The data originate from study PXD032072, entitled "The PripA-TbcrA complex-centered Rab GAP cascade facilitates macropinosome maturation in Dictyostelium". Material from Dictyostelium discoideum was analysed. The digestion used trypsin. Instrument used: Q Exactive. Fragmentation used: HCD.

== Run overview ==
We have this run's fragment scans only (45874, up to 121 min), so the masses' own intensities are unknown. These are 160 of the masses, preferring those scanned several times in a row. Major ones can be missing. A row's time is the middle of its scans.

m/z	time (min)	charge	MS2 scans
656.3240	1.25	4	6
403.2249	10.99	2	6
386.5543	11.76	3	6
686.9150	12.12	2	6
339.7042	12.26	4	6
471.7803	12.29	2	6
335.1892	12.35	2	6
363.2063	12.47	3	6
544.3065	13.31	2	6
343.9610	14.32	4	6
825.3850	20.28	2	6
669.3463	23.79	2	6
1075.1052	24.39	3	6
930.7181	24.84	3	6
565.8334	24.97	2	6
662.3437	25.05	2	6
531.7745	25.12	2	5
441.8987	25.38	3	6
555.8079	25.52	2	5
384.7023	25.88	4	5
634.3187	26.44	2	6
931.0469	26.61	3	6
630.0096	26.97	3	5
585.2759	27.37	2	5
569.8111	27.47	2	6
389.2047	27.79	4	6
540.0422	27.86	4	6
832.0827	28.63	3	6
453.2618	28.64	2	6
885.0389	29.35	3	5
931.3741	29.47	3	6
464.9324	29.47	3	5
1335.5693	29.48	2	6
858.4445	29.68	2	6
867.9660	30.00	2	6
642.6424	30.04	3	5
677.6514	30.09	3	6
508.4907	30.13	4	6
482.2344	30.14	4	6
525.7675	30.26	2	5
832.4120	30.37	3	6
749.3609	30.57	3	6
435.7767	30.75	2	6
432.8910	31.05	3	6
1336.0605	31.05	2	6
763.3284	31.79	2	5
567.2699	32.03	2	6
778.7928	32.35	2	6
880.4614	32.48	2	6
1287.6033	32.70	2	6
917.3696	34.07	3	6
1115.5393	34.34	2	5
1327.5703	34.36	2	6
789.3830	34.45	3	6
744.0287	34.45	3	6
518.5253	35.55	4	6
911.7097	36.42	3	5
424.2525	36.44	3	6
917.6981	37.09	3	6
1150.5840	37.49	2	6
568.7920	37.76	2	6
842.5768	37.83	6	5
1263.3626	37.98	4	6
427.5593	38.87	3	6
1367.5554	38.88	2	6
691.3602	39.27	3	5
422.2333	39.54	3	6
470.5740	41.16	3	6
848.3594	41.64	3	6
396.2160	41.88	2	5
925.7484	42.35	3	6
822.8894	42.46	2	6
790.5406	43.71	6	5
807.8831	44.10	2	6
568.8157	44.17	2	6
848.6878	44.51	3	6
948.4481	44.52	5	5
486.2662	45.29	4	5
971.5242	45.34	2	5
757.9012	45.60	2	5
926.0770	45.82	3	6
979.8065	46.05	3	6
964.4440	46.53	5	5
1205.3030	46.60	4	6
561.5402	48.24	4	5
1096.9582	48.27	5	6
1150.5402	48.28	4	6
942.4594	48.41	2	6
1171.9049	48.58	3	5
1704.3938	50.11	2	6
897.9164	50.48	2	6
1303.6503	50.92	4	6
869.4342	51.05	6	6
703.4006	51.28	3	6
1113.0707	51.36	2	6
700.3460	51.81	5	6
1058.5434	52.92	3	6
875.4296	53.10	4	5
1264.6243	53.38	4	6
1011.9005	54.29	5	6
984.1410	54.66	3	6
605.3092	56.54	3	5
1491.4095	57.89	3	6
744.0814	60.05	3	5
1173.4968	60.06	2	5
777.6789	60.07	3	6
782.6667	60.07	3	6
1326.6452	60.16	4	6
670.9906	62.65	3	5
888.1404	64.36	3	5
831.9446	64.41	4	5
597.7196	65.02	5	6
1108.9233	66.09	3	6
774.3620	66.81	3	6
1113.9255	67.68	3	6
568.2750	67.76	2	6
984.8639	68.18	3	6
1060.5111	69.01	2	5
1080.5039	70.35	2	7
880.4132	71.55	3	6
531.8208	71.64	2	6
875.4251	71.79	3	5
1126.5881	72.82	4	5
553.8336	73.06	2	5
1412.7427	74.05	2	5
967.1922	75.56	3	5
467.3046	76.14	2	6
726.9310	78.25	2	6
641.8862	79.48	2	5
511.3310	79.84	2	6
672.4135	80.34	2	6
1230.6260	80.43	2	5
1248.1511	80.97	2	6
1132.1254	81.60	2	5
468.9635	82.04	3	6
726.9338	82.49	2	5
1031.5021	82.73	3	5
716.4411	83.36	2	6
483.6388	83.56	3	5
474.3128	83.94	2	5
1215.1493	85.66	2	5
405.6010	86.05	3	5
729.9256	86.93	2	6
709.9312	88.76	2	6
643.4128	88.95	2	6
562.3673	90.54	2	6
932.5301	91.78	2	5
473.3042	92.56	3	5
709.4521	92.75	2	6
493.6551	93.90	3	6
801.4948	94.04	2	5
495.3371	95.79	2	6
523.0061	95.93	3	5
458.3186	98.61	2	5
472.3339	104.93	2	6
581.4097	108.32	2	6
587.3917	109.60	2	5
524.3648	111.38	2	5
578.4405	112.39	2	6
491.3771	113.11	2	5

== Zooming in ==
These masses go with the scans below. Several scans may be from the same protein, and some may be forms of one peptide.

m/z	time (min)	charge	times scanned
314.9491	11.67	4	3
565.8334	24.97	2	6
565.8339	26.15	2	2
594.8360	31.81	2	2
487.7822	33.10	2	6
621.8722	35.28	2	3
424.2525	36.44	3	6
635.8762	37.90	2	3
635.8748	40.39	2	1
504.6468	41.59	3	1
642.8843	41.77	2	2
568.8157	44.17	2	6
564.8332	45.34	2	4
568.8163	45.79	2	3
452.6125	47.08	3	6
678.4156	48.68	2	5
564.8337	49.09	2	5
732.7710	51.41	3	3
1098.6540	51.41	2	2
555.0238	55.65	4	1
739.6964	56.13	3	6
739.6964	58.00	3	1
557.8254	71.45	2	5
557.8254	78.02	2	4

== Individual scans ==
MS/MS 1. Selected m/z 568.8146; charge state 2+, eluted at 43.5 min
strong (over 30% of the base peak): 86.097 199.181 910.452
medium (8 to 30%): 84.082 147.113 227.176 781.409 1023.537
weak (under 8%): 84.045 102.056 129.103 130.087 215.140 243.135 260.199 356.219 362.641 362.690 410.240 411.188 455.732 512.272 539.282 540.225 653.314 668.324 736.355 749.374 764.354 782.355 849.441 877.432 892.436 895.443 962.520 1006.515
Ion assignments: y1 (147.113), y2 (260.199), y4 (539.282), y5 (668.324), y6 (781.409), y7 (910.452), y7²⁺ (455.732), y8 (1023.537), y8²⁺ (512.272), b2 (227.176), b3 (356.219), b6 (749.374), b7 (877.432), y1-H2O (129.103), y1-NH3 (130.087), y7-H2O (892.436), y8-NH3 (1006.515), a2 (199.181), a7 (849.441), int. LE-CO (215.140), int. LE (243.135), Imm-E-H2O (84.045), Imm-K-NH3 (84.082), Imm-L/I (86.097), Imm-E (102.056)
Match: ILELEEQLK plus a sodium ion in place of a proton (+21.982 Da), site not determined [90%]
Source protein: PH domain-containing protein DDB_G0275795 (DDB_G0275795, Q1ZXL0)

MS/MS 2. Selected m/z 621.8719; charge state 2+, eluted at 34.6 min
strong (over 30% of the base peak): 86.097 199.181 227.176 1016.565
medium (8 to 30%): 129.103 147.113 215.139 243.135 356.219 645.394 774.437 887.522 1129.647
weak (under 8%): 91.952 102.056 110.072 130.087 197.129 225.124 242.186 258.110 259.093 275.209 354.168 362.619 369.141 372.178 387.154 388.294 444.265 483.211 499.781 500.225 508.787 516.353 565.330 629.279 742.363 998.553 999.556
Ion assignments: y1 (147.113), y3 (388.294), y7 (887.522), y7²⁺ (444.265), y9 (1129.647), y9²⁺ (565.330), b2 (243.135), b3 (356.219), b6 (742.363), y1-H2O (129.103), y1-NH3 (130.087), y2-H2O (242.186), b2-H2O (225.124), a2 (215.139), int. EQ (258.110), int. EE (259.093), int. ELE-H2O (354.168), int. EEQ-H2O (369.141), int. ELE (372.178), int. EEQ (387.154), Imm-L/I (86.097), Imm-E (102.056)
Match: LELEEQLKLK [90%]; or LLEAAQRWKK [5%]
Source protein: PH domain-containing protein DDB_G0275795 (DDB_G0275795, Q1ZXL0)

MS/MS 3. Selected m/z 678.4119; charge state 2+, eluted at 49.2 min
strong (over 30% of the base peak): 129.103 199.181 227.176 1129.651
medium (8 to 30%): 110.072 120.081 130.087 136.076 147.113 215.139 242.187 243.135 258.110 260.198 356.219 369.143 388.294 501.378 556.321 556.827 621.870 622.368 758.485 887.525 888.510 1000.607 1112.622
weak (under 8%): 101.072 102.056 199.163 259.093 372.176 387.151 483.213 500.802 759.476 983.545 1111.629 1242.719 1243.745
Against scan 2, the neutral mass is about 113.08 Da heavier. The peaks in common include that scan's y1, y3, y7 and y9. Shifted by that mass, divided by the ion's charge: that scan's b2 to 356.219 (b3 here), y7²⁺ to 500.802 (y8²⁺ here), y9²⁺ to 621.870 (y10²⁺ here).
Ion assignments: y1 (147.113), y2 (260.198), y3 (388.294), y4 (501.378), y6 (758.485), y7 (887.525), y8 (1000.607), y8²⁺ (500.802), y9 (1129.651), y10 (1242.719), y10²⁺ (621.870), b2 (227.176), b3 (356.219), y1-H2O (129.103), y1-NH3 (130.087), y2-H2O (242.187), y9-H2O (1111.629), y9-NH3 (1112.622), y9-H2O²⁺ (556.321), a2 (199.181), int. LE-CO (215.139), int. LE (243.135), int. EQ (258.110), int. EE (259.093), int. EEQ-H2O (369.143), int. ELE (372.176), int. EEQ (387.151), Imm-Q (101.072), Imm-E (102.056), y9-H2O²⁺ isotope (556.827), y10²⁺ isotope (622.368)
Match: ILELEEQLKLK [99%]
Source protein: PH domain-containing protein DDB_G0275795 (DDB_G0275795, Q1ZXL0)

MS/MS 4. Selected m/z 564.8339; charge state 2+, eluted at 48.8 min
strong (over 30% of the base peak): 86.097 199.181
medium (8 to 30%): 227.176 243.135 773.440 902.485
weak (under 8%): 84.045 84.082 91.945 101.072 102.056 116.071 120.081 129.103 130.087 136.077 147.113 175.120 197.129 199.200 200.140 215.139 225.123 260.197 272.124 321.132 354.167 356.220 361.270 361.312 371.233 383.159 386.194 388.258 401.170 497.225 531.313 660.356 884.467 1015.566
Relative to scan 1, this peptide measures about 7.96 Da lighter. Recurring here: that scan's b2, b3, y1 and y2. Shifted by that mass: scan 1's y4 to 531.313, y5 to 660.356, y6 to 773.440, y7 to 902.485, y8 to 1015.566.
Ion assignments: y1 (147.113), y2 (260.197), y3 (388.258), y4 (531.313), y5 (660.356), y6 (773.440), y7 (902.485), y8 (1015.566), b2 (227.176), b3 (356.220), y1-H2O (129.103), y1-NH3 (130.087), y3-NH3 (371.233), y7-H2O (884.467), a2 (199.181), int. LE-CO (215.139), int. LE-H2O (225.123), int. LE (243.135), int. E[+14.0157]Q (272.124), int. EE[+14.0157]Q-H2O (383.159), int. LEE[+14.0157] (386.194), int. EE[+14.0157]Q (401.170), Imm-E-H2O (84.045), Imm-K-NH3 (84.082), Imm-L/I (86.097), Imm-Q (101.072), Imm-E (102.056)
Match: ILELEE[+14.0157]QLK [85%]
Source protein: PH domain-containing protein DDB_G0275795 (DDB_G0275795, Q1ZXL0)

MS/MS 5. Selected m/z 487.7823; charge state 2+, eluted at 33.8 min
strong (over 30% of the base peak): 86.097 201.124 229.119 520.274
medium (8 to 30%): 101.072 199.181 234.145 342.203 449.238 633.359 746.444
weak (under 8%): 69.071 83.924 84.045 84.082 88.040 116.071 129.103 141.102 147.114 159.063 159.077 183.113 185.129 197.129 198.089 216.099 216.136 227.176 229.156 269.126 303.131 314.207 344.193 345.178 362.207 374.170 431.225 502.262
Ion assignments: y1 (147.114), y2 (234.145), y3 (362.207), y4 (449.238), y5 (520.274), y6 (633.359), y7 (746.444), b2 (229.119), b3 (342.203), y1-H2O (129.103), y2-H2O (216.136), y3-H2O (344.193), y3-NH3 (345.178), y4-H2O (431.225), y5-H2O (502.262), a1 (88.040), a2 (201.124), a3 (314.207), int. AS (159.077), int. IA (185.129), int. SQ-H2O (198.089), int. LL-CO (199.181), int. SQ (216.099), int. LL (227.176), int. SQS (303.131), int. ASQS (374.170), Imm-Q-NH3 (84.045), Imm-K-NH3 (84.082), Imm-L/I (86.097), Imm-Q (101.072)
Match: DLLIASQSK [99%]
Source protein: PH domain-containing protein DDB_G0275795 (DDB_G0275795, Q1ZXL0)

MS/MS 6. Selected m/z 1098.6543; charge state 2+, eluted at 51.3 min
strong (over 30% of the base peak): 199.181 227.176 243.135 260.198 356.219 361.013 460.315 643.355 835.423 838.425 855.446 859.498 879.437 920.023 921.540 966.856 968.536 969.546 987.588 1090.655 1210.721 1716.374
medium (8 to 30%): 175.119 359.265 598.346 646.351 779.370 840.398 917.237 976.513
Compared with scan 3, the neutral mass is about 840.48 Da heavier. Shared peaks include scan 3's b2, b3 and y2. Shifted by that mass: scan 3's y1 to 987.588 (y9 here).
Ion assignments: y2 (260.198), y3 (359.265), y4 (460.315), y8 (859.498), y9 (987.588), b2 (227.176), b3 (356.219), b5 (598.346), b7 (855.446), b8 (968.536), b7-NH3 (838.425), a2 (199.181), int. LE (243.135)
Match: ILELEEQLKLKDNAVTVIK [99%]
Source protein: PH domain-containing protein DDB_G0275795 (DDB_G0275795, Q1ZXL0)

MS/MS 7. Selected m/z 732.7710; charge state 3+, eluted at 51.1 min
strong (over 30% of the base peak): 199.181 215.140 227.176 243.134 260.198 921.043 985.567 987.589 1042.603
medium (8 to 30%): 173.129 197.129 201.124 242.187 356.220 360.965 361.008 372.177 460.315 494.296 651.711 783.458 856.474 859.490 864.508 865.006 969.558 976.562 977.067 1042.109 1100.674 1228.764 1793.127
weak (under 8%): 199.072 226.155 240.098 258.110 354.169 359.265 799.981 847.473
Same neutral mass as scan 6, at another charge and at about the same time. Recurring here: scan 6's b2, b3, y2, y3, y4, y8 and y9.
Ion assignments: y2 (260.198), y3 (359.265), y4 (460.315), y8 (859.490), y9 (987.589), y9²⁺ (494.296), y10 (1100.674), y11 (1228.764), y14²⁺ (799.981), y15²⁺ (864.508), y16²⁺ (921.043), y17²⁺ (985.567), y18²⁺ (1042.109), b2 (227.176), b3 (356.220), y2-H2O (242.187), y17-H2O²⁺ (976.562), a2 (199.181), int. VT-CO (173.129), int. VT (201.124), int. LE-CO (215.140), int. EQ-H2O (240.098), int. LE (243.134), int. EQ (258.110), int. ELE-H2O (354.169), int. ELE (372.177), y15²⁺ isotope (865.006), y17-H2O²⁺ isotope (977.067), y18²⁺ isotope (1042.603)
Match: ILELEEQLKLKDNAVTVIK [99%]
Source protein: PH domain-containing protein DDB_G0275795 (DDB_G0275795, Q1ZXL0)

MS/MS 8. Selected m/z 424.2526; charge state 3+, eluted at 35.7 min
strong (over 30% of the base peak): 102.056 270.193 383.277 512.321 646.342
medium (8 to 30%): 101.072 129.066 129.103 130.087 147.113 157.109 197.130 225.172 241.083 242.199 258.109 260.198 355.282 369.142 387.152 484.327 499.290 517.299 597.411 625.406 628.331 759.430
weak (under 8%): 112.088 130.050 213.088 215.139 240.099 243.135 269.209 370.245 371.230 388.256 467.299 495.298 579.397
Relative to scan 4, this peptide measures about 142.08 Da heavier. Recurring here: scan 4's y1, y2 and y3.
Ion assignments: y1 (147.113), y2 (260.198), y3 (388.256), y4 (517.299), y5 (646.342), y6 (759.430), b2 (270.193), b3 (383.277), b4 (512.321), b5 (625.406), y1-H2O (129.103), y1-NH3 (130.087), y3-H2O (370.245), y3-NH3 (371.230), y4-H2O (499.290), y5-H2O (628.331), b4-NH3 (495.298), a2 (242.199), a3 (355.282), a4 (484.327), a5 (597.411), int. LE-CO (215.139), int. EQ-H2O (240.099), int. LE (243.135), int. EQ (258.109), int. EEQ-H2O (369.142), int. EEQ (387.152), Imm-Q (101.072), Imm-E (102.056), Imm-R-NH3 (112.088)
Match: RILELEEQLK [99%]
Source protein: PH domain-containing protein DDB_G0275795 (DDB_G0275795, Q1ZXL0)

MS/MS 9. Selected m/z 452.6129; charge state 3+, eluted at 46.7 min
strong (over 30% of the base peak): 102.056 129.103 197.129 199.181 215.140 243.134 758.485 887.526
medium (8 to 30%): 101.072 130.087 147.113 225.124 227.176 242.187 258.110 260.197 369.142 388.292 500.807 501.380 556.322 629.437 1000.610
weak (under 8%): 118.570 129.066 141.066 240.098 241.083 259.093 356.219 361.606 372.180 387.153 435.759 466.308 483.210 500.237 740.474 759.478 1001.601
The same neutral mass as scan 3, in a different charge state, but 3 min earlier. The peaks in common include that scan's y1, y2, y3, y4, y6, y7, y8 and y8²⁺.
Ion assignments: y1 (147.113), y2 (260.197), y3 (388.292), y4 (501.380), y5 (629.437), y6 (758.485), y7 (887.526), y8 (1000.610), y8²⁺ (500.807), b2 (227.176), b3 (356.219), y1-H2O (129.103), y1-NH3 (130.087), y2-H2O (242.187), y6-H2O (740.474), y9-H2O²⁺ (556.322), a2 (199.181), int. LE-CO (215.140), int. LE-H2O (225.124), int. EQ-H2O (240.098), int. EE-H2O (241.083), int. LE (243.134), int. EQ (258.110), int. EE (259.093), int. EEQ-H2O (369.142), int. ELE (372.180), int. EEQ (387.153), int. LEEQ (500.237), Imm-Q (101.072), Imm-E (102.056)
Match: ILELEEQLKLK [99%]
Source protein: PH domain-containing protein DDB_G0275795 (DDB_G0275795, Q1ZXL0)

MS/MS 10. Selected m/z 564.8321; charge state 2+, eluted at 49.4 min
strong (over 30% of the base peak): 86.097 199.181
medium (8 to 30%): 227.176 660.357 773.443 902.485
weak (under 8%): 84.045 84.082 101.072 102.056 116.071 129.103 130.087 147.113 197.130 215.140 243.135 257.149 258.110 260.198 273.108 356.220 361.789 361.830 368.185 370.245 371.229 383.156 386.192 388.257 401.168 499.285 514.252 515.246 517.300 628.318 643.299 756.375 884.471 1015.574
The same precursor as scan 4. A modification may sit on another residue here, which would move the fragments between the two sites. Recurring here: scan 4's b3, y1, y2, y3, y5, y6, y7 and y8.
Ion assignments: y1 (147.113), y2 (260.198), y3 (388.257), y4 (517.300), y5 (660.357), y6 (773.443), y7 (902.485), y8 (1015.574), b2 (227.176), b3 (356.220), y1-H2O (129.103), y1-NH3 (130.087), y3-H2O (370.245), y3-NH3 (371.229), y4-H2O (499.285), y7-H2O (884.471), a2 (199.181), int. LE-CO (215.140), int. LE (243.135), int. LE[+14.0157] (257.149), int. EQ (258.110), int. E[+14.0157]E (273.108), int. ELE[+14.0157]-H2O (368.185), int. E[+14.0157]EQ-H2O (383.156), int. ELE[+14.0157] (386.192), int. E[+14.0157]EQ (401.168), int. LE[+14.0157]EQ (514.252), Imm-E-H2O (84.045), Imm-K-NH3 (84.082), Imm-L/I (86.097), Imm-Q (101.072), Imm-E (102.056)
Match: ILELE[+14.0157]EQLK [90%]
Source protein: PH domain-containing protein DDB_G0275795 (DDB_G0275795, Q1ZXL0)

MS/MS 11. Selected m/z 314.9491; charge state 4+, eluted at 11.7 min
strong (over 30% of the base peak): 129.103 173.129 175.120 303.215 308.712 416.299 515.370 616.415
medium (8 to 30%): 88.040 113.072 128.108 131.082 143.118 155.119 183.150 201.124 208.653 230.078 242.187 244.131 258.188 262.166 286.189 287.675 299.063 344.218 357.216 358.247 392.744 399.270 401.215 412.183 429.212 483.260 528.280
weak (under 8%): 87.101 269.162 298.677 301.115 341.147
Ion assignments: y1 (175.120), y2 (303.215), y3 (416.299), y3²⁺ (208.653), y4 (515.370), y4²⁺ (258.188), y5 (616.415), y5²⁺ (308.712), y6²⁺ (358.247), b2 (242.187), b3 (357.216), y2-NH3 (286.189), y3-NH3 (399.270), int. VT-CO (173.129), int. VT (201.124), int. DN (230.078), int. KD (244.131), int. DNA (301.115), int. KDNA (429.212), Imm-D (88.040)
Match: LKDNAVTVIKR [99%]
Source protein: PH domain-containing protein DDB_G0275795 (DDB_G0275795, Q1ZXL0)

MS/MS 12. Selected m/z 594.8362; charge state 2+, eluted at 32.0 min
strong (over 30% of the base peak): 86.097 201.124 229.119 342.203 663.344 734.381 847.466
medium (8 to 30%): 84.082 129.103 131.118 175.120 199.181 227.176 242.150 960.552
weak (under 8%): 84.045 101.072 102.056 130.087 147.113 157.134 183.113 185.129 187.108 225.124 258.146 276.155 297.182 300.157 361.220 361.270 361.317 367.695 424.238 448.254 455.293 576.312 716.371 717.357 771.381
Compared with scan 5, this peptide measures about 214.11 Da heavier. The peaks in common include that scan's b2 and b3. Shifted by that mass: that scan's y1 to 361.220 (y2 here), y2 to 448.254 (y3 here), y3 to 576.312 (y4 here), y4 to 663.344 (y5 here), y5 to 734.381 (y6 here).
Ion assignments: y1 (175.120), y2 (361.220), y3 (448.254), y4 (576.312), y5 (663.344), y6 (734.381), y6²⁺ (367.695), y7 (847.466), y7²⁺ (424.238), y8 (960.552), b2 (229.119), b3 (342.203), y6-H2O (716.371), y6-NH3 (717.357), a2 (201.124), int. IA-CO (157.134), int. IA (185.129), int. LL-CO (199.181), int. LL (227.176), Imm-Q-NH3 (84.045), Imm-L/I (86.097), Imm-Q (101.072)
Match: DLLIASQSK[+58.0055]R [75%]
Source protein: PH domain-containing protein DDB_G0275795 (DDB_G0275795, Q1ZXL0), if the peptide is right

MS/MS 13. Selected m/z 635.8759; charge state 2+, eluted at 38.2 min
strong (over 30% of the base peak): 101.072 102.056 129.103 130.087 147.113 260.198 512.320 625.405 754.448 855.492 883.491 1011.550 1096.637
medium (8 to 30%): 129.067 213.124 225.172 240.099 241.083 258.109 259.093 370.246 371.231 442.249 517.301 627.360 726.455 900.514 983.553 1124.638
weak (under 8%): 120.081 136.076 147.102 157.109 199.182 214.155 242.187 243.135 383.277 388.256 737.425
The same neutral mass as scan 8, at another charge, but 2 min later. Shared peaks include scan 8's b3, b4, b5, y1, y2, y3 and y4.
Ion assignments: y1 (147.113), y2 (260.198), y3 (388.256), y4 (517.301), b3 (383.277), b4 (512.320), b5 (625.405), b6 (754.448), b7 (883.491), b7²⁺ (442.249), b8 (1011.550), b9 (1124.638), y1-H2O (129.103), y1-NH3 (130.087), y2-H2O (242.187), y3-H2O (370.246), y3-NH3 (371.231), y9-H2O (1096.637), b6-NH3 (737.425), a6 (726.455), a7 (855.492), a8 (983.553), parent-NH3²⁺ (627.360), int. EQ-H2O (240.099), int. EE-H2O (241.083), int. LE (243.135), int. EQ (258.109), int. EE (259.093), Imm-Q (101.072), Imm-E (102.056)
Match: RILELEEQLK [99%]
Source protein: PH domain-containing protein DDB_G0275795 (DDB_G0275795, Q1ZXL0)

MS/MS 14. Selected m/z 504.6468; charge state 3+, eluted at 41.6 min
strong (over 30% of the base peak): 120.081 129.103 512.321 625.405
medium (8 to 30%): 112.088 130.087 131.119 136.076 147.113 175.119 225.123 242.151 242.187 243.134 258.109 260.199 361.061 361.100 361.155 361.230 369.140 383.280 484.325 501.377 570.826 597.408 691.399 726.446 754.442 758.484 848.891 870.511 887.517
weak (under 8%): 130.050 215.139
Relative to scan 9, this peptide measures about 156.10 Da heavier. Recurring here: that scan's y1, y2, y4, y6 and y7. Moved by the same mass: scan 9's b2 to 383.280 (b3 here), b3 to 512.321 (b4 here).
Ion assignments: y1 (147.113), y2 (260.199), y4 (501.377), y6 (758.484), y7 (887.517), b3 (383.280), b4 (512.321), b5 (625.405), b6 (754.442), y1-H2O (129.103), y1-NH3 (130.087), y2-H2O (242.187), a4 (484.325), a5 (597.408), Imm-R-NH3 (112.088)
Match: RILELEEQLKLK [99%]
Source protein: PH domain-containing protein DDB_G0275795 (DDB_G0275795, Q1ZXL0)

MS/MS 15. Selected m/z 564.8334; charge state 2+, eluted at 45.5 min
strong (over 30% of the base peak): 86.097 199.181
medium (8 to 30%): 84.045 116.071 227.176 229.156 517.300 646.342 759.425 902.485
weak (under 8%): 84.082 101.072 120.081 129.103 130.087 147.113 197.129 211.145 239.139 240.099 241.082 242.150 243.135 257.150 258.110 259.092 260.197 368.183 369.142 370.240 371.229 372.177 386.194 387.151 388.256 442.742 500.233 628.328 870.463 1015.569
Same precursor as scan 4, but 3 min earlier. A modification may sit on another residue here, which would move the fragments between the two sites. The peaks in common include that scan's b2, y1, y2, y3, y7 and y8.
Ion assignments: y1 (147.113), y2 (260.197), y3 (388.256), y4 (517.300), y5 (646.342), y6 (759.425), y7 (902.485), y8 (1015.569), b2 (227.176), y1-H2O (129.103), y1-NH3 (130.087), y3-NH3 (371.229), y5-H2O (628.328), y7-H2O²⁺ (442.742), a2 (199.181), int. LE[+14.0157]-CO (229.156), int. LE[+14.0157]-H2O (239.139), int. EQ-H2O (240.099), int. EE-H2O (241.082), int. QL (242.150), int. LE (243.135), int. LE[+14.0157] (257.150), int. EQ (258.110), int. EE (259.092), int. E[+14.0157]LE-H2O (368.183), int. EEQ-H2O (369.142), int. LEE (372.177), int. E[+14.0157]LE (386.194), int. EEQ (387.151), int. LEEQ (500.233), Imm-E-H2O (84.045), Imm-K-NH3 (84.082), Imm-L/I (86.097), Imm-Q (101.072)
Match: ILE[+14.0157]LEEQLK [90%]
Source protein: PH domain-containing protein DDB_G0275795 (DDB_G0275795, Q1ZXL0)

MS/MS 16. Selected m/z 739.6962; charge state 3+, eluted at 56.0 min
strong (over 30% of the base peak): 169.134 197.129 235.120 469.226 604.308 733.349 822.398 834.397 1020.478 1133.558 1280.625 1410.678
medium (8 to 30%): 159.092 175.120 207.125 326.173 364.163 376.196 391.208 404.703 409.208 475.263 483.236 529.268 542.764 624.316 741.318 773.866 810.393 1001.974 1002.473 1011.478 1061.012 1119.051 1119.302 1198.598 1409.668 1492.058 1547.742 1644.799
Ion assignments: y1 (175.120), y3 (376.196), y4 (475.263), y5 (604.308), y6 (733.349), y7 (834.397), y8 (1020.478), y9 (1133.558), y10 (1280.625), y11 (1409.668), y12²⁺ (773.866), y13²⁺ (822.398), b2 (197.129), b3 (326.173), b7²⁺ (404.703), b8²⁺ (469.226), b9²⁺ (542.764), y8-H2O (1002.473), y16-H2O²⁺ (1001.974), b4-H2O (409.208), a2 (169.134), int. PH-CO (207.125), int. PH (235.120), int. PHE (364.163), int. TFPH (483.236), int. PHEFL (624.316), int. PHEFLW (810.393), Imm-W (159.092), y11 isotope (1410.678)
Match: PVETFPHEFLWTEEVNSR [99%]
Source protein: PH domain-containing protein DDB_G0275795 (DDB_G0275795, Q1ZXL0)

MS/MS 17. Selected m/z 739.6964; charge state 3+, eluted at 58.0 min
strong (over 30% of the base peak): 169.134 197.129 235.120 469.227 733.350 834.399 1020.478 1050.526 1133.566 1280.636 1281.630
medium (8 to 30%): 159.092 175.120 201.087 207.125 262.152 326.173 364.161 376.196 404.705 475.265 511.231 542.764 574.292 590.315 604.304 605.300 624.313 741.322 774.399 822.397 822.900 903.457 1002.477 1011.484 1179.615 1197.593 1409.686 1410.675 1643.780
The same precursor as scan 16, but 2 min later. Recurring here: that scan's y5, y6, y7, y8, y9, y10, y11 and y13²⁺.
Ion assignments: y1 (175.120), y2 (262.152), y3 (376.196), y4 (475.265), y5 (604.304), y6 (733.350), y7 (834.399), y8 (1020.478), y9 (1133.566), y10 (1280.636), y11 (1409.686), y13 (1643.780), y13²⁺ (822.397), b2 (197.129), b3 (326.173), b5 (574.292), b7²⁺ (404.705), b8²⁺ (469.227), b9²⁺ (542.764), b10 (1197.593), y8-H2O (1002.477), a2 (169.134), int. PH-CO (207.125), int. PH (235.120), int. PHE (364.161), int. FPHE (511.231), int. PHEFL (624.313), Imm-W (159.092), y13²⁺ isotope (822.900), y10 isotope (1281.630)
Match: PVETFPHEFLWTEEVNSR [99%]
Source protein: PH domain-containing protein DDB_G0275795 (DDB_G0275795, Q1ZXL0)

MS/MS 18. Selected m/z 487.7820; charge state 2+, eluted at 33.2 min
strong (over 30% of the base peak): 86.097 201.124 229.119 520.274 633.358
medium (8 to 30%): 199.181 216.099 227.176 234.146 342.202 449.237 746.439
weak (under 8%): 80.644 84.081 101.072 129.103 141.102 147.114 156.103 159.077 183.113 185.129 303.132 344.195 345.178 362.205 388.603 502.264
Same precursor as scan 5. The peaks in common include that scan's b3, y1, y2, y3, y4, y5, y6 and y7.
Ion assignments: y1 (147.114), y2 (234.146), y3 (362.205), y4 (449.237), y5 (520.274), y6 (633.358), y7 (746.439), b2 (229.119), b3 (342.202), y1-H2O (129.103), y3-H2O (344.195), y3-NH3 (345.178), y5-H2O (502.264), a2 (201.124), int. AS (159.077), int. IA (185.129), int. LL-CO (199.181), int. SQ (216.099), int. LL (227.176), int. SQS (303.132), Imm-K-NH3 (84.081), Imm-L/I (86.097), Imm-Q (101.072)
Match: DLLIASQSK [99%]
Source protein: PH domain-containing protein DDB_G0275795 (DDB_G0275795, Q1ZXL0)

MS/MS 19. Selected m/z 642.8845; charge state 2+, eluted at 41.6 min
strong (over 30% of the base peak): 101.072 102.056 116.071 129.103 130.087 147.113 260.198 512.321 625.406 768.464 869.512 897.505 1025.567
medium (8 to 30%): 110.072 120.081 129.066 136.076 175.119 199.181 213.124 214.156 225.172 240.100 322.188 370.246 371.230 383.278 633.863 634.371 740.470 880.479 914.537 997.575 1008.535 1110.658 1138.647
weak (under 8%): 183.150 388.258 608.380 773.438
Against scan 13, the neutral mass is about 14.02 Da heavier. Shared peaks include that scan's b3, b4, b5, y1, y2 and y3. Shifted by that mass: scan 13's b6 to 768.464, b7 to 897.505, b8 to 1025.567, b9 to 1138.647.
Ion assignments: y1 (147.113), y2 (260.198), y3 (388.258), y6 (773.438), b3 (383.278), b4 (512.321), b5 (625.406), b6 (768.464), b7 (897.505), b8 (1025.567), b9 (1138.647), y1-H2O (129.103), y1-NH3 (130.087), y3-H2O (370.246), y3-NH3 (371.230), b5-NH3 (608.380), b7-NH3 (880.479), b8-NH3 (1008.535), a6 (740.470), a7 (869.512), a8 (997.575), a9 (1110.658), parent-NH3²⁺ (634.371), Imm-Q (101.072), Imm-E (102.056)
Match: RILELE[+14.0157]EQLK [90%]
Source protein: PH domain-containing protein DDB_G0275795 (DDB_G0275795, Q1ZXL0)

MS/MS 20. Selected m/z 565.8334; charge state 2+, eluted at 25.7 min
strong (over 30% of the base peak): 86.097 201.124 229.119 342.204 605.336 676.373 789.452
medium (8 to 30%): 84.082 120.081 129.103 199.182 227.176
Against scan 5, this peptide measures about 156.10 Da heavier. Recurring here: that scan's b2 and b3. Moved by the same mass: scan 5's y4 to 605.336 (y5 here), y5 to 676.373 (y6 here), y6 to 789.452 (y7 here).
Ion assignments: y5 (605.336), y6 (676.373), y7 (789.452), b2 (229.119), b3 (342.204), a2 (201.124), int. LL-CO (199.182), int. LL (227.176), Imm-K-NH3 (84.082), Imm-L/I (86.097)
Match: DLLIASQSKR [90%]
Source protein: PH domain-containing protein DDB_G0275795 (DDB_G0275795, Q1ZXL0)

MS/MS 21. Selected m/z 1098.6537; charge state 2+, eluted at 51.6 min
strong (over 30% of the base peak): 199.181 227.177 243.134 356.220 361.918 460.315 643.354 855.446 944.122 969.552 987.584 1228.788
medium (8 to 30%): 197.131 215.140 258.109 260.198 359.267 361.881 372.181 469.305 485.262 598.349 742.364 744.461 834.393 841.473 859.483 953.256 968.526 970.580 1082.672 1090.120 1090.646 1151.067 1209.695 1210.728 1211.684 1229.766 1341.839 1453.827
The same precursor as scan 6 and at about the same time. Shared peaks include that scan's b5, b7, b8, y2, y3, y4, y8 and y9.
Ion assignments: y2 (260.198), y3 (359.267), y4 (460.315), y7 (744.461), y8 (859.483), y9 (987.584), y12 (1341.839), b2 (227.177), b3 (356.220), b4 (469.305), b5 (598.349), b7 (855.446), b8 (968.526), b10 (1209.695), y8-H2O (841.473), y10-H2O (1082.672), a2 (199.181), parent-NH3²⁺ (1090.120), int. LE-CO (215.140), int. LE (243.134), int. EQ (258.109), int. LELE (485.262)
Match: ILELEEQLKLKDNAVTVIK [99%]
Source protein: PH domain-containing protein DDB_G0275795 (DDB_G0275795, Q1ZXL0)

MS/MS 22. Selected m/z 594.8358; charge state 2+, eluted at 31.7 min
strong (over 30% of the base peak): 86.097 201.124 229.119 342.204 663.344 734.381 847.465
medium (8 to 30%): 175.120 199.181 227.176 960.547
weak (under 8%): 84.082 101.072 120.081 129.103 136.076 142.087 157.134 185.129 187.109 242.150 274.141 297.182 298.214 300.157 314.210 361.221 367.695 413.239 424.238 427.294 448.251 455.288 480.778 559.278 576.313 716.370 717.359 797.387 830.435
Compared with scan 20, this peptide measures about 58.00 Da heavier. Shared peaks include that scan's b2 and b3. Shifted by that mass: scan 20's y5 to 663.344, y6 to 734.381, y7 to 847.465.
Ion assignments: y1 (175.120), y2 (361.221), y3 (448.251), y4 (576.313), y5 (663.344), y6 (734.381), y6²⁺ (367.695), y7 (847.465), y7²⁺ (424.238), y8 (960.547), y8²⁺ (480.778), b2 (229.119), b3 (342.204), b4 (455.288), y6-H2O (716.370), y6-NH3 (717.359), y7-NH3 (830.435), a2 (201.124), a3 (314.210), a4 (427.294), int. IA-CO (157.134), int. IA (185.129), int. LL-CO (199.181), int. LL (227.176), int. SK[+58.0055] (274.141), int. LIA (298.214), Imm-L/I (86.097), Imm-Q (101.072)
Match: DLLIASQSK[+58.0055]R [75%]
Source protein: PH domain-containing protein DDB_G0275795 (DDB_G0275795, Q1ZXL0), if the peptide is right

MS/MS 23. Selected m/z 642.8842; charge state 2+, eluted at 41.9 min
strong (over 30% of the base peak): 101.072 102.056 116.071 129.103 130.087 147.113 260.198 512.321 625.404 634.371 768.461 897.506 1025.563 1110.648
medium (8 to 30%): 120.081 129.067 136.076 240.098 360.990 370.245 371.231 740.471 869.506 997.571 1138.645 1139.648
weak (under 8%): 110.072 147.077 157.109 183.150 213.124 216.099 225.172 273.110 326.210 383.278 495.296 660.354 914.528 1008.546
Same precursor as scan 19 and at about the same time. Shared peaks include scan 19's b4, b5, b6, b7, b8, b9, y1 and y2.
Ion assignments: y1 (147.113), y2 (260.198), y5 (660.354), b3 (383.278), b4 (512.321), b5 (625.404), b6 (768.461), b7 (897.506), b8 (1025.563), b9 (1138.645), y1-H2O (129.103), y1-NH3 (130.087), y3-H2O (370.245), y3-NH3 (371.231), y9-H2O (1110.648), b4-NH3 (495.296), b8-NH3 (1008.546), a6 (740.471), a7 (869.506), a8 (997.571), parent-NH3²⁺ (634.371), int. E[+14.0157]E (273.110), Imm-Q (101.072), Imm-E (102.056), b9 isotope (1139.648)
Match: RILELE[+14.0157]EQLK [90%]
Source protein: PH domain-containing protein DDB_G0275795 (DDB_G0275795, Q1ZXL0)

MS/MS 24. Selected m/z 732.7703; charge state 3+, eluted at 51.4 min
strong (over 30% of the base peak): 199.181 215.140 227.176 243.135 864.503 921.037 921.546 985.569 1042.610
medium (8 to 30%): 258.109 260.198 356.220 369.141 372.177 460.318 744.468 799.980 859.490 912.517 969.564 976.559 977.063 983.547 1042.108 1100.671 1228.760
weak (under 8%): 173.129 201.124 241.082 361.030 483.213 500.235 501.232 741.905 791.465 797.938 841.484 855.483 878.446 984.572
The same precursor as scan 7 and at about the same time. Shared peaks include scan 7's y8, y10, y11, y14²⁺, y15²⁺, y16²⁺, y17²⁺ and y18²⁺.
Ion assignments: y2 (260.198), y4 (460.318), y7 (744.468), y8 (859.490), y10 (1100.671), y11 (1228.760), y14²⁺ (799.980), y15²⁺ (864.503), y16²⁺ (921.037), y17²⁺ (985.569), y18²⁺ (1042.108), b2 (227.176), b3 (356.220), y8-H2O (841.484), y9-H2O (969.564), y14-NH3²⁺ (791.465), y17-H2O²⁺ (976.559), y17-NH3²⁺ (977.063), a2 (199.181), int. VT-CO (173.129), int. VT (201.124), int. LE-CO (215.140), int. LE (243.135), int. EQ (258.109), int. ELE (372.177), int. LEEQ (500.235), y16²⁺ isotope (921.546), y18²⁺ isotope (1042.610)
Match: ILELEEQLKLKDNAVTVIK [99%]
Source protein: PH domain-containing protein DDB_G0275795 (DDB_G0275795, Q1ZXL0)

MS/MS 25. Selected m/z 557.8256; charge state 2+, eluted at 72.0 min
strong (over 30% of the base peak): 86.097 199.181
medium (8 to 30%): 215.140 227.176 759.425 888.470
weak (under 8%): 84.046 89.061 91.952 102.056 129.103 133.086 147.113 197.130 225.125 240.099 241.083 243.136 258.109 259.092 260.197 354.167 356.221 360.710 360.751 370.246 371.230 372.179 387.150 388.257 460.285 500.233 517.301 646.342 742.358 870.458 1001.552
Compared with scan 10, this peptide measures about 14.01 Da lighter. Shared peaks include scan 10's b2, b3, y1, y2, y3 and y4. Moved by the same mass: that scan's y5 to 646.342, y6 to 759.425, y7 to 888.470, y8 to 1001.552.
Ion assignments: y1 (147.113), y2 (260.197), y3 (388.257), y4 (517.301), y5 (646.342), y6 (759.425), y7 (888.470), y8 (1001.552), b2 (227.176), b3 (356.221), y1-H2O (129.103), y3-H2O (370.246), y3-NH3 (371.230), y7-H2O (870.458), a2 (199.181), int. LE-CO (215.140), int. LE-H2O (225.125), int. EQ-H2O (240.099), int. EE-H2O (241.083), int. LE (243.136), int. EQ (258.109), int. EE (259.092), int. ELE-H2O (354.167), int. ELE (372.179), int. EEQ (387.150), int. LEEQ (500.233), Imm-E-H2O (84.046), Imm-L/I (86.097), Imm-E (102.056)
Match: ILELEEQLK [99%]
Source protein: PH domain-containing protein DDB_G0275795 (DDB_G0275795, Q1ZXL0)

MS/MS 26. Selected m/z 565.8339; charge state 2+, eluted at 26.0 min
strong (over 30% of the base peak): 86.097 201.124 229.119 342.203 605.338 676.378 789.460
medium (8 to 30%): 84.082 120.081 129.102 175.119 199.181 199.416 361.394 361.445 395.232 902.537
Same precursor as scan 20 and at about the same time. The peaks in common include scan 20's b2, b3, y5, y6 and y7.
Ion assignments: y1 (175.119), y5 (605.338), y6 (676.378), y7 (789.460), y7²⁺ (395.232), y8 (902.537), b2 (229.119), b3 (342.203), a2 (201.124), Imm-K-NH3 (84.082), Imm-L/I (86.097)
Match: DLLIASQSKR [99%]
Source protein: PH domain-containing protein DDB_G0275795 (DDB_G0275795, Q1ZXL0)

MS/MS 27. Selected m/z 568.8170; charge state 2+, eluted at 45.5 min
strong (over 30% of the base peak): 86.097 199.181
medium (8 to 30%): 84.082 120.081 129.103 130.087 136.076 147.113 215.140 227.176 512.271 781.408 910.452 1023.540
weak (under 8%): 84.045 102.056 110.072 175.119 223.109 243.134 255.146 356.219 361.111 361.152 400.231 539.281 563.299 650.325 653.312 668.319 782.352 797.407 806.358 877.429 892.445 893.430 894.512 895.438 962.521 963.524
The same precursor as scan 1, but 2 min later. The peaks in common include that scan's b7, y1, y4, y5, y6, y7, y8 and y8²⁺.
Ion assignments: y1 (147.113), y4 (539.281), y5 (668.319), y6 (781.408), y7 (910.452), y8 (1023.540), y8²⁺ (512.271), b2 (227.176), b3 (356.219), b7 (877.429), y1-H2O (129.103), y1-NH3 (130.087), y7-H2O (892.445), y7-NH3 (893.430), a2 (199.181), int. LE-CO (215.140), int. LE (243.134), Imm-E-H2O (84.045), Imm-K-NH3 (84.082), Imm-L/I (86.097), Imm-E (102.056)
Match: ILELEEQLK with a sodium ion in place of a proton (+21.982 Da) (unlocalised) [90%]
Source protein: PH domain-containing protein DDB_G0275795 (DDB_G0275795, Q1ZXL0)

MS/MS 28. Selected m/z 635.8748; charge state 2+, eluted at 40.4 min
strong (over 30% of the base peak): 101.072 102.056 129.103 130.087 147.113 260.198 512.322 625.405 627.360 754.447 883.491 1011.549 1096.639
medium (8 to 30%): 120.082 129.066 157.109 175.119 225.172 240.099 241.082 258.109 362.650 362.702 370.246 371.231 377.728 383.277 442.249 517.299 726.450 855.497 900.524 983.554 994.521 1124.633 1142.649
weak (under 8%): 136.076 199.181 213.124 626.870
Same neutral mass as scan 8, at another charge, but 5 min later. The peaks in common include that scan's b3, b4, b5, y1, y2 and y4.
Ion assignments: y1 (147.113), y2 (260.198), y4 (517.299), b3 (383.277), b4 (512.322), b5 (625.405), b6 (754.447), b6²⁺ (377.728), b7 (883.491), b7²⁺ (442.249), b8 (1011.549), b9 (1124.633), y1-H2O (129.103), y1-NH3 (130.087), y3-H2O (370.246), y3-NH3 (371.231), b8-NH3 (994.521), a6 (726.450), a7 (855.497), a8 (983.554), a9 (1096.639), parent-H2O²⁺ (626.870), parent-NH3²⁺ (627.360), int. EQ-H2O (240.099), int. EQ (258.109), Imm-Q (101.072), Imm-E (102.056)
Match: RILELEEQLK [99%]
Source protein: PH domain-containing protein DDB_G0275795 (DDB_G0275795, Q1ZXL0)

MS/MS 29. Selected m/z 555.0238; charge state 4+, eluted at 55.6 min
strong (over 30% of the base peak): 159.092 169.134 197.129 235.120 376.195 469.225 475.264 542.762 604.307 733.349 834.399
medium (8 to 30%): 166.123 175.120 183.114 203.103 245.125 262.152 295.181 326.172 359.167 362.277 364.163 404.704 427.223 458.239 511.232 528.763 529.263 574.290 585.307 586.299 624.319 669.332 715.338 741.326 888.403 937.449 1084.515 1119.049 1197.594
The same neutral mass as scan 16, at another charge and at about the same time. Shared peaks include scan 16's b8²⁺, b9²⁺, y1, y3, y4, y5, y6 and y7.
Ion assignments: y1 (175.120), y2 (262.152), y3 (376.195), y4 (475.264), y5 (604.307), y6 (733.349), y7 (834.399), b2 (197.129), b3 (326.172), b4 (427.223), b5 (574.290), b7²⁺ (404.704), b8 (937.449), b8²⁺ (469.225), b9 (1084.515), b9²⁺ (542.762), b10 (1197.594), y2-NH3 (245.125), y3-NH3 (359.167), y4-NH3 (458.239), y5-H2O (586.299), y6-H2O (715.338), a2 (169.134), int. PH (235.120), int. PHE (364.163), int. FPHE (511.232), int. PHEFL (624.319), Imm-W (159.092)
Match: PVETFPHEFLWTEEVNSR [99%]
Source protein: PH domain-containing protein DDB_G0275795 (DDB_G0275795, Q1ZXL0)

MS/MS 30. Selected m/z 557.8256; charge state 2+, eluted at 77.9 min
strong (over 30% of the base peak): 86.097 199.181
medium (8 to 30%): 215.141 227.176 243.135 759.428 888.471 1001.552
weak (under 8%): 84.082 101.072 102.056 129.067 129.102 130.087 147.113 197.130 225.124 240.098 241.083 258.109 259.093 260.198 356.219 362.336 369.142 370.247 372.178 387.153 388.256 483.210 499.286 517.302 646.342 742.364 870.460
Same precursor as scan 25, but 6 min later. Recurring here: that scan's y1, y2, y3, y4, y5, y6, y7 and y8.
Ion assignments: y1 (147.113), y2 (260.198), y3 (388.256), y4 (517.302), y5 (646.342), y6 (759.428), y7 (888.471), y8 (1001.552), b2 (227.176), b3 (356.219), y1-H2O (129.102), y1-NH3 (130.087), y3-H2O (370.247), y4-H2O (499.286), y7-H2O (870.460), a2 (199.181), int. LE-CO (215.141), int. LE-H2O (225.124), int. EQ-H2O (240.098), int. EE-H2O (241.083), int. LE (243.135), int. EQ (258.109), int. EE (259.093), int. EEQ-H2O (369.142), int. ELE (372.178), int. EEQ (387.153), Imm-K-NH3 (84.082), Imm-L/I (86.097), Imm-Q (101.072), Imm-E (102.056)
Match: ILELEEQLK [99%]
Source protein: PH domain-containing protein DDB_G0275795 (DDB_G0275795, Q1ZXL0)

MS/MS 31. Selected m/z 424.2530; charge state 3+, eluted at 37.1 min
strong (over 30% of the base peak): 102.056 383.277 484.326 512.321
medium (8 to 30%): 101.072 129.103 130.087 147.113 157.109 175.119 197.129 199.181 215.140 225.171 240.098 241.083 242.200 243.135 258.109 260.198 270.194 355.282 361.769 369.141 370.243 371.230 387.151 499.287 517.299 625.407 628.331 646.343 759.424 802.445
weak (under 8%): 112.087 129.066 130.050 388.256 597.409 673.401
Same neutral mass as scan 13, at another charge. Shared peaks include scan 13's b3, b4, b5, y1, y2, y3 and y4.
Ion assignments: y1 (147.113), y2 (260.198), y3 (388.256), y4 (517.299), y5 (646.343), y6 (759.424), b2 (270.194), b3 (383.277), b4 (512.321), b5 (625.407), y1-H2O (129.103), y1-NH3 (130.087), y3-H2O (370.243), y3-NH3 (371.230), y4-H2O (499.287), y5-H2O (628.331), a2 (242.200), a3 (355.282), a4 (484.326), a5 (597.409), int. LE-CO (215.140), int. EQ-H2O (240.098), int. LE (243.135), int. EQ (258.109), int. EEQ-H2O (369.141), int. EEQ (387.151), Imm-Q (101.072), Imm-E (102.056), Imm-R-NH3 (112.087)
Match: RILELEEQLK [99%]
Source protein: PH domain-containing protein DDB_G0275795 (DDB_G0275795, Q1ZXL0)

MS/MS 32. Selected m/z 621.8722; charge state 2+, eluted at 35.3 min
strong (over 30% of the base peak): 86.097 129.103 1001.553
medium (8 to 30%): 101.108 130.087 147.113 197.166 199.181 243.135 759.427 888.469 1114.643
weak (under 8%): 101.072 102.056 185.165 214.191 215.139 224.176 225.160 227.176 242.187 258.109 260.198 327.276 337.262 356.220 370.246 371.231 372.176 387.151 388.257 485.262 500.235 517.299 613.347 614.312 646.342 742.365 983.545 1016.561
Same precursor as scan 2. The peaks in common include scan 2's b2, b3, b6 and y1.
Ion assignments: y1 (147.113), y2 (260.198), b2 (243.135), b3 (356.220), b4 (485.262), b5 (614.312), b6 (742.365), b8 (983.545), y1-H2O (129.103), y1-NH3 (130.087), y2-H2O (242.187), y6-NH3²⁺ (371.231), a2 (215.139), int. QLK (370.246), int. ELE (372.176), int. EEQ (387.151), int. LEEQ (500.235), Imm-L/I (86.097), Imm-Q (101.072), Imm-K (101.108), Imm-E (102.056)
Match: LELEEQLKLK [99%]
Source protein: PH domain-containing protein DDB_G0275795 (DDB_G0275795, Q1ZXL0)

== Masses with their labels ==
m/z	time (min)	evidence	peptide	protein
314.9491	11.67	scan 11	LKDNAVTVIKR	DDB_G0275795
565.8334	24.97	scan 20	DLLIASQSKR	DDB_G0275795
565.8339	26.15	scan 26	DLLIASQSKR	DDB_G0275795
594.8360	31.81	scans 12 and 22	DLLIASQSK[+58.0055]R (uncertain)	DDB_G0275795, if the peptide is right
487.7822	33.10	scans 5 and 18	DLLIASQSK	DDB_G0275795
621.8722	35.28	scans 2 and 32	LELEEQLKLK	DDB_G0275795
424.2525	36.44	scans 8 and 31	RILELEEQLK	DDB_G0275795
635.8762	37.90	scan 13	RILELEEQLK	DDB_G0275795
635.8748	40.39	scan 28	RILELEEQLK	DDB_G0275795
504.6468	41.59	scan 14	RILELEEQLKLK	DDB_G0275795
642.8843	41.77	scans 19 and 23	RILELE[+14.0157]EQLK	DDB_G0275795
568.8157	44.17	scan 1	ILELEEQLK with a sodium ion in place of a proton (+21.982 Da); the site is not settled	DDB_G0275795
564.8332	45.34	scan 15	ILE[+14.0157]LEEQLK	DDB_G0275795
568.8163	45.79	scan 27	ILELEEQLK + a sodium ion in place of a proton (+21.982 Da) (site open)	DDB_G0275795
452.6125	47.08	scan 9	ILELEEQLKLK	DDB_G0275795
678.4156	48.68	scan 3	ILELEEQLKLK	DDB_G0275795
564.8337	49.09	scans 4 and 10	ILELE[+14.0157]EQLK	DDB_G0275795
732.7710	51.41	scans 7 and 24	ILELEEQLKLKDNAVTVIK	DDB_G0275795
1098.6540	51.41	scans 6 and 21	ILELEEQLKLKDNAVTVIK	DDB_G0275795
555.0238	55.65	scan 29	PVETFPHEFLWTEEVNSR	DDB_G0275795
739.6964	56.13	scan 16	PVETFPHEFLWTEEVNSR	DDB_G0275795
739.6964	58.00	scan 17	PVETFPHEFLWTEEVNSR	DDB_G0275795
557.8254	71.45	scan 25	ILELEEQLK	DDB_G0275795
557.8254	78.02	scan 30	ILELEEQLK	DDB_G0275795

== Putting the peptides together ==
- Scans 1, 2, 3, 4, 5, 6, 7, 8, 9, 10, 11, 13, 14, 15, 16, 17, 18, 19, 20, 21, 23, 24, 25, 26, 27, 28, 29, 30, 31 and 32: 10 peptides of PH domain-containing protein DDB_G0275795 (DDB_G0275795, Q1ZXL0). These scans cover residues 576-623 of its 808 residues. Scans 12 and 22 may belong here too.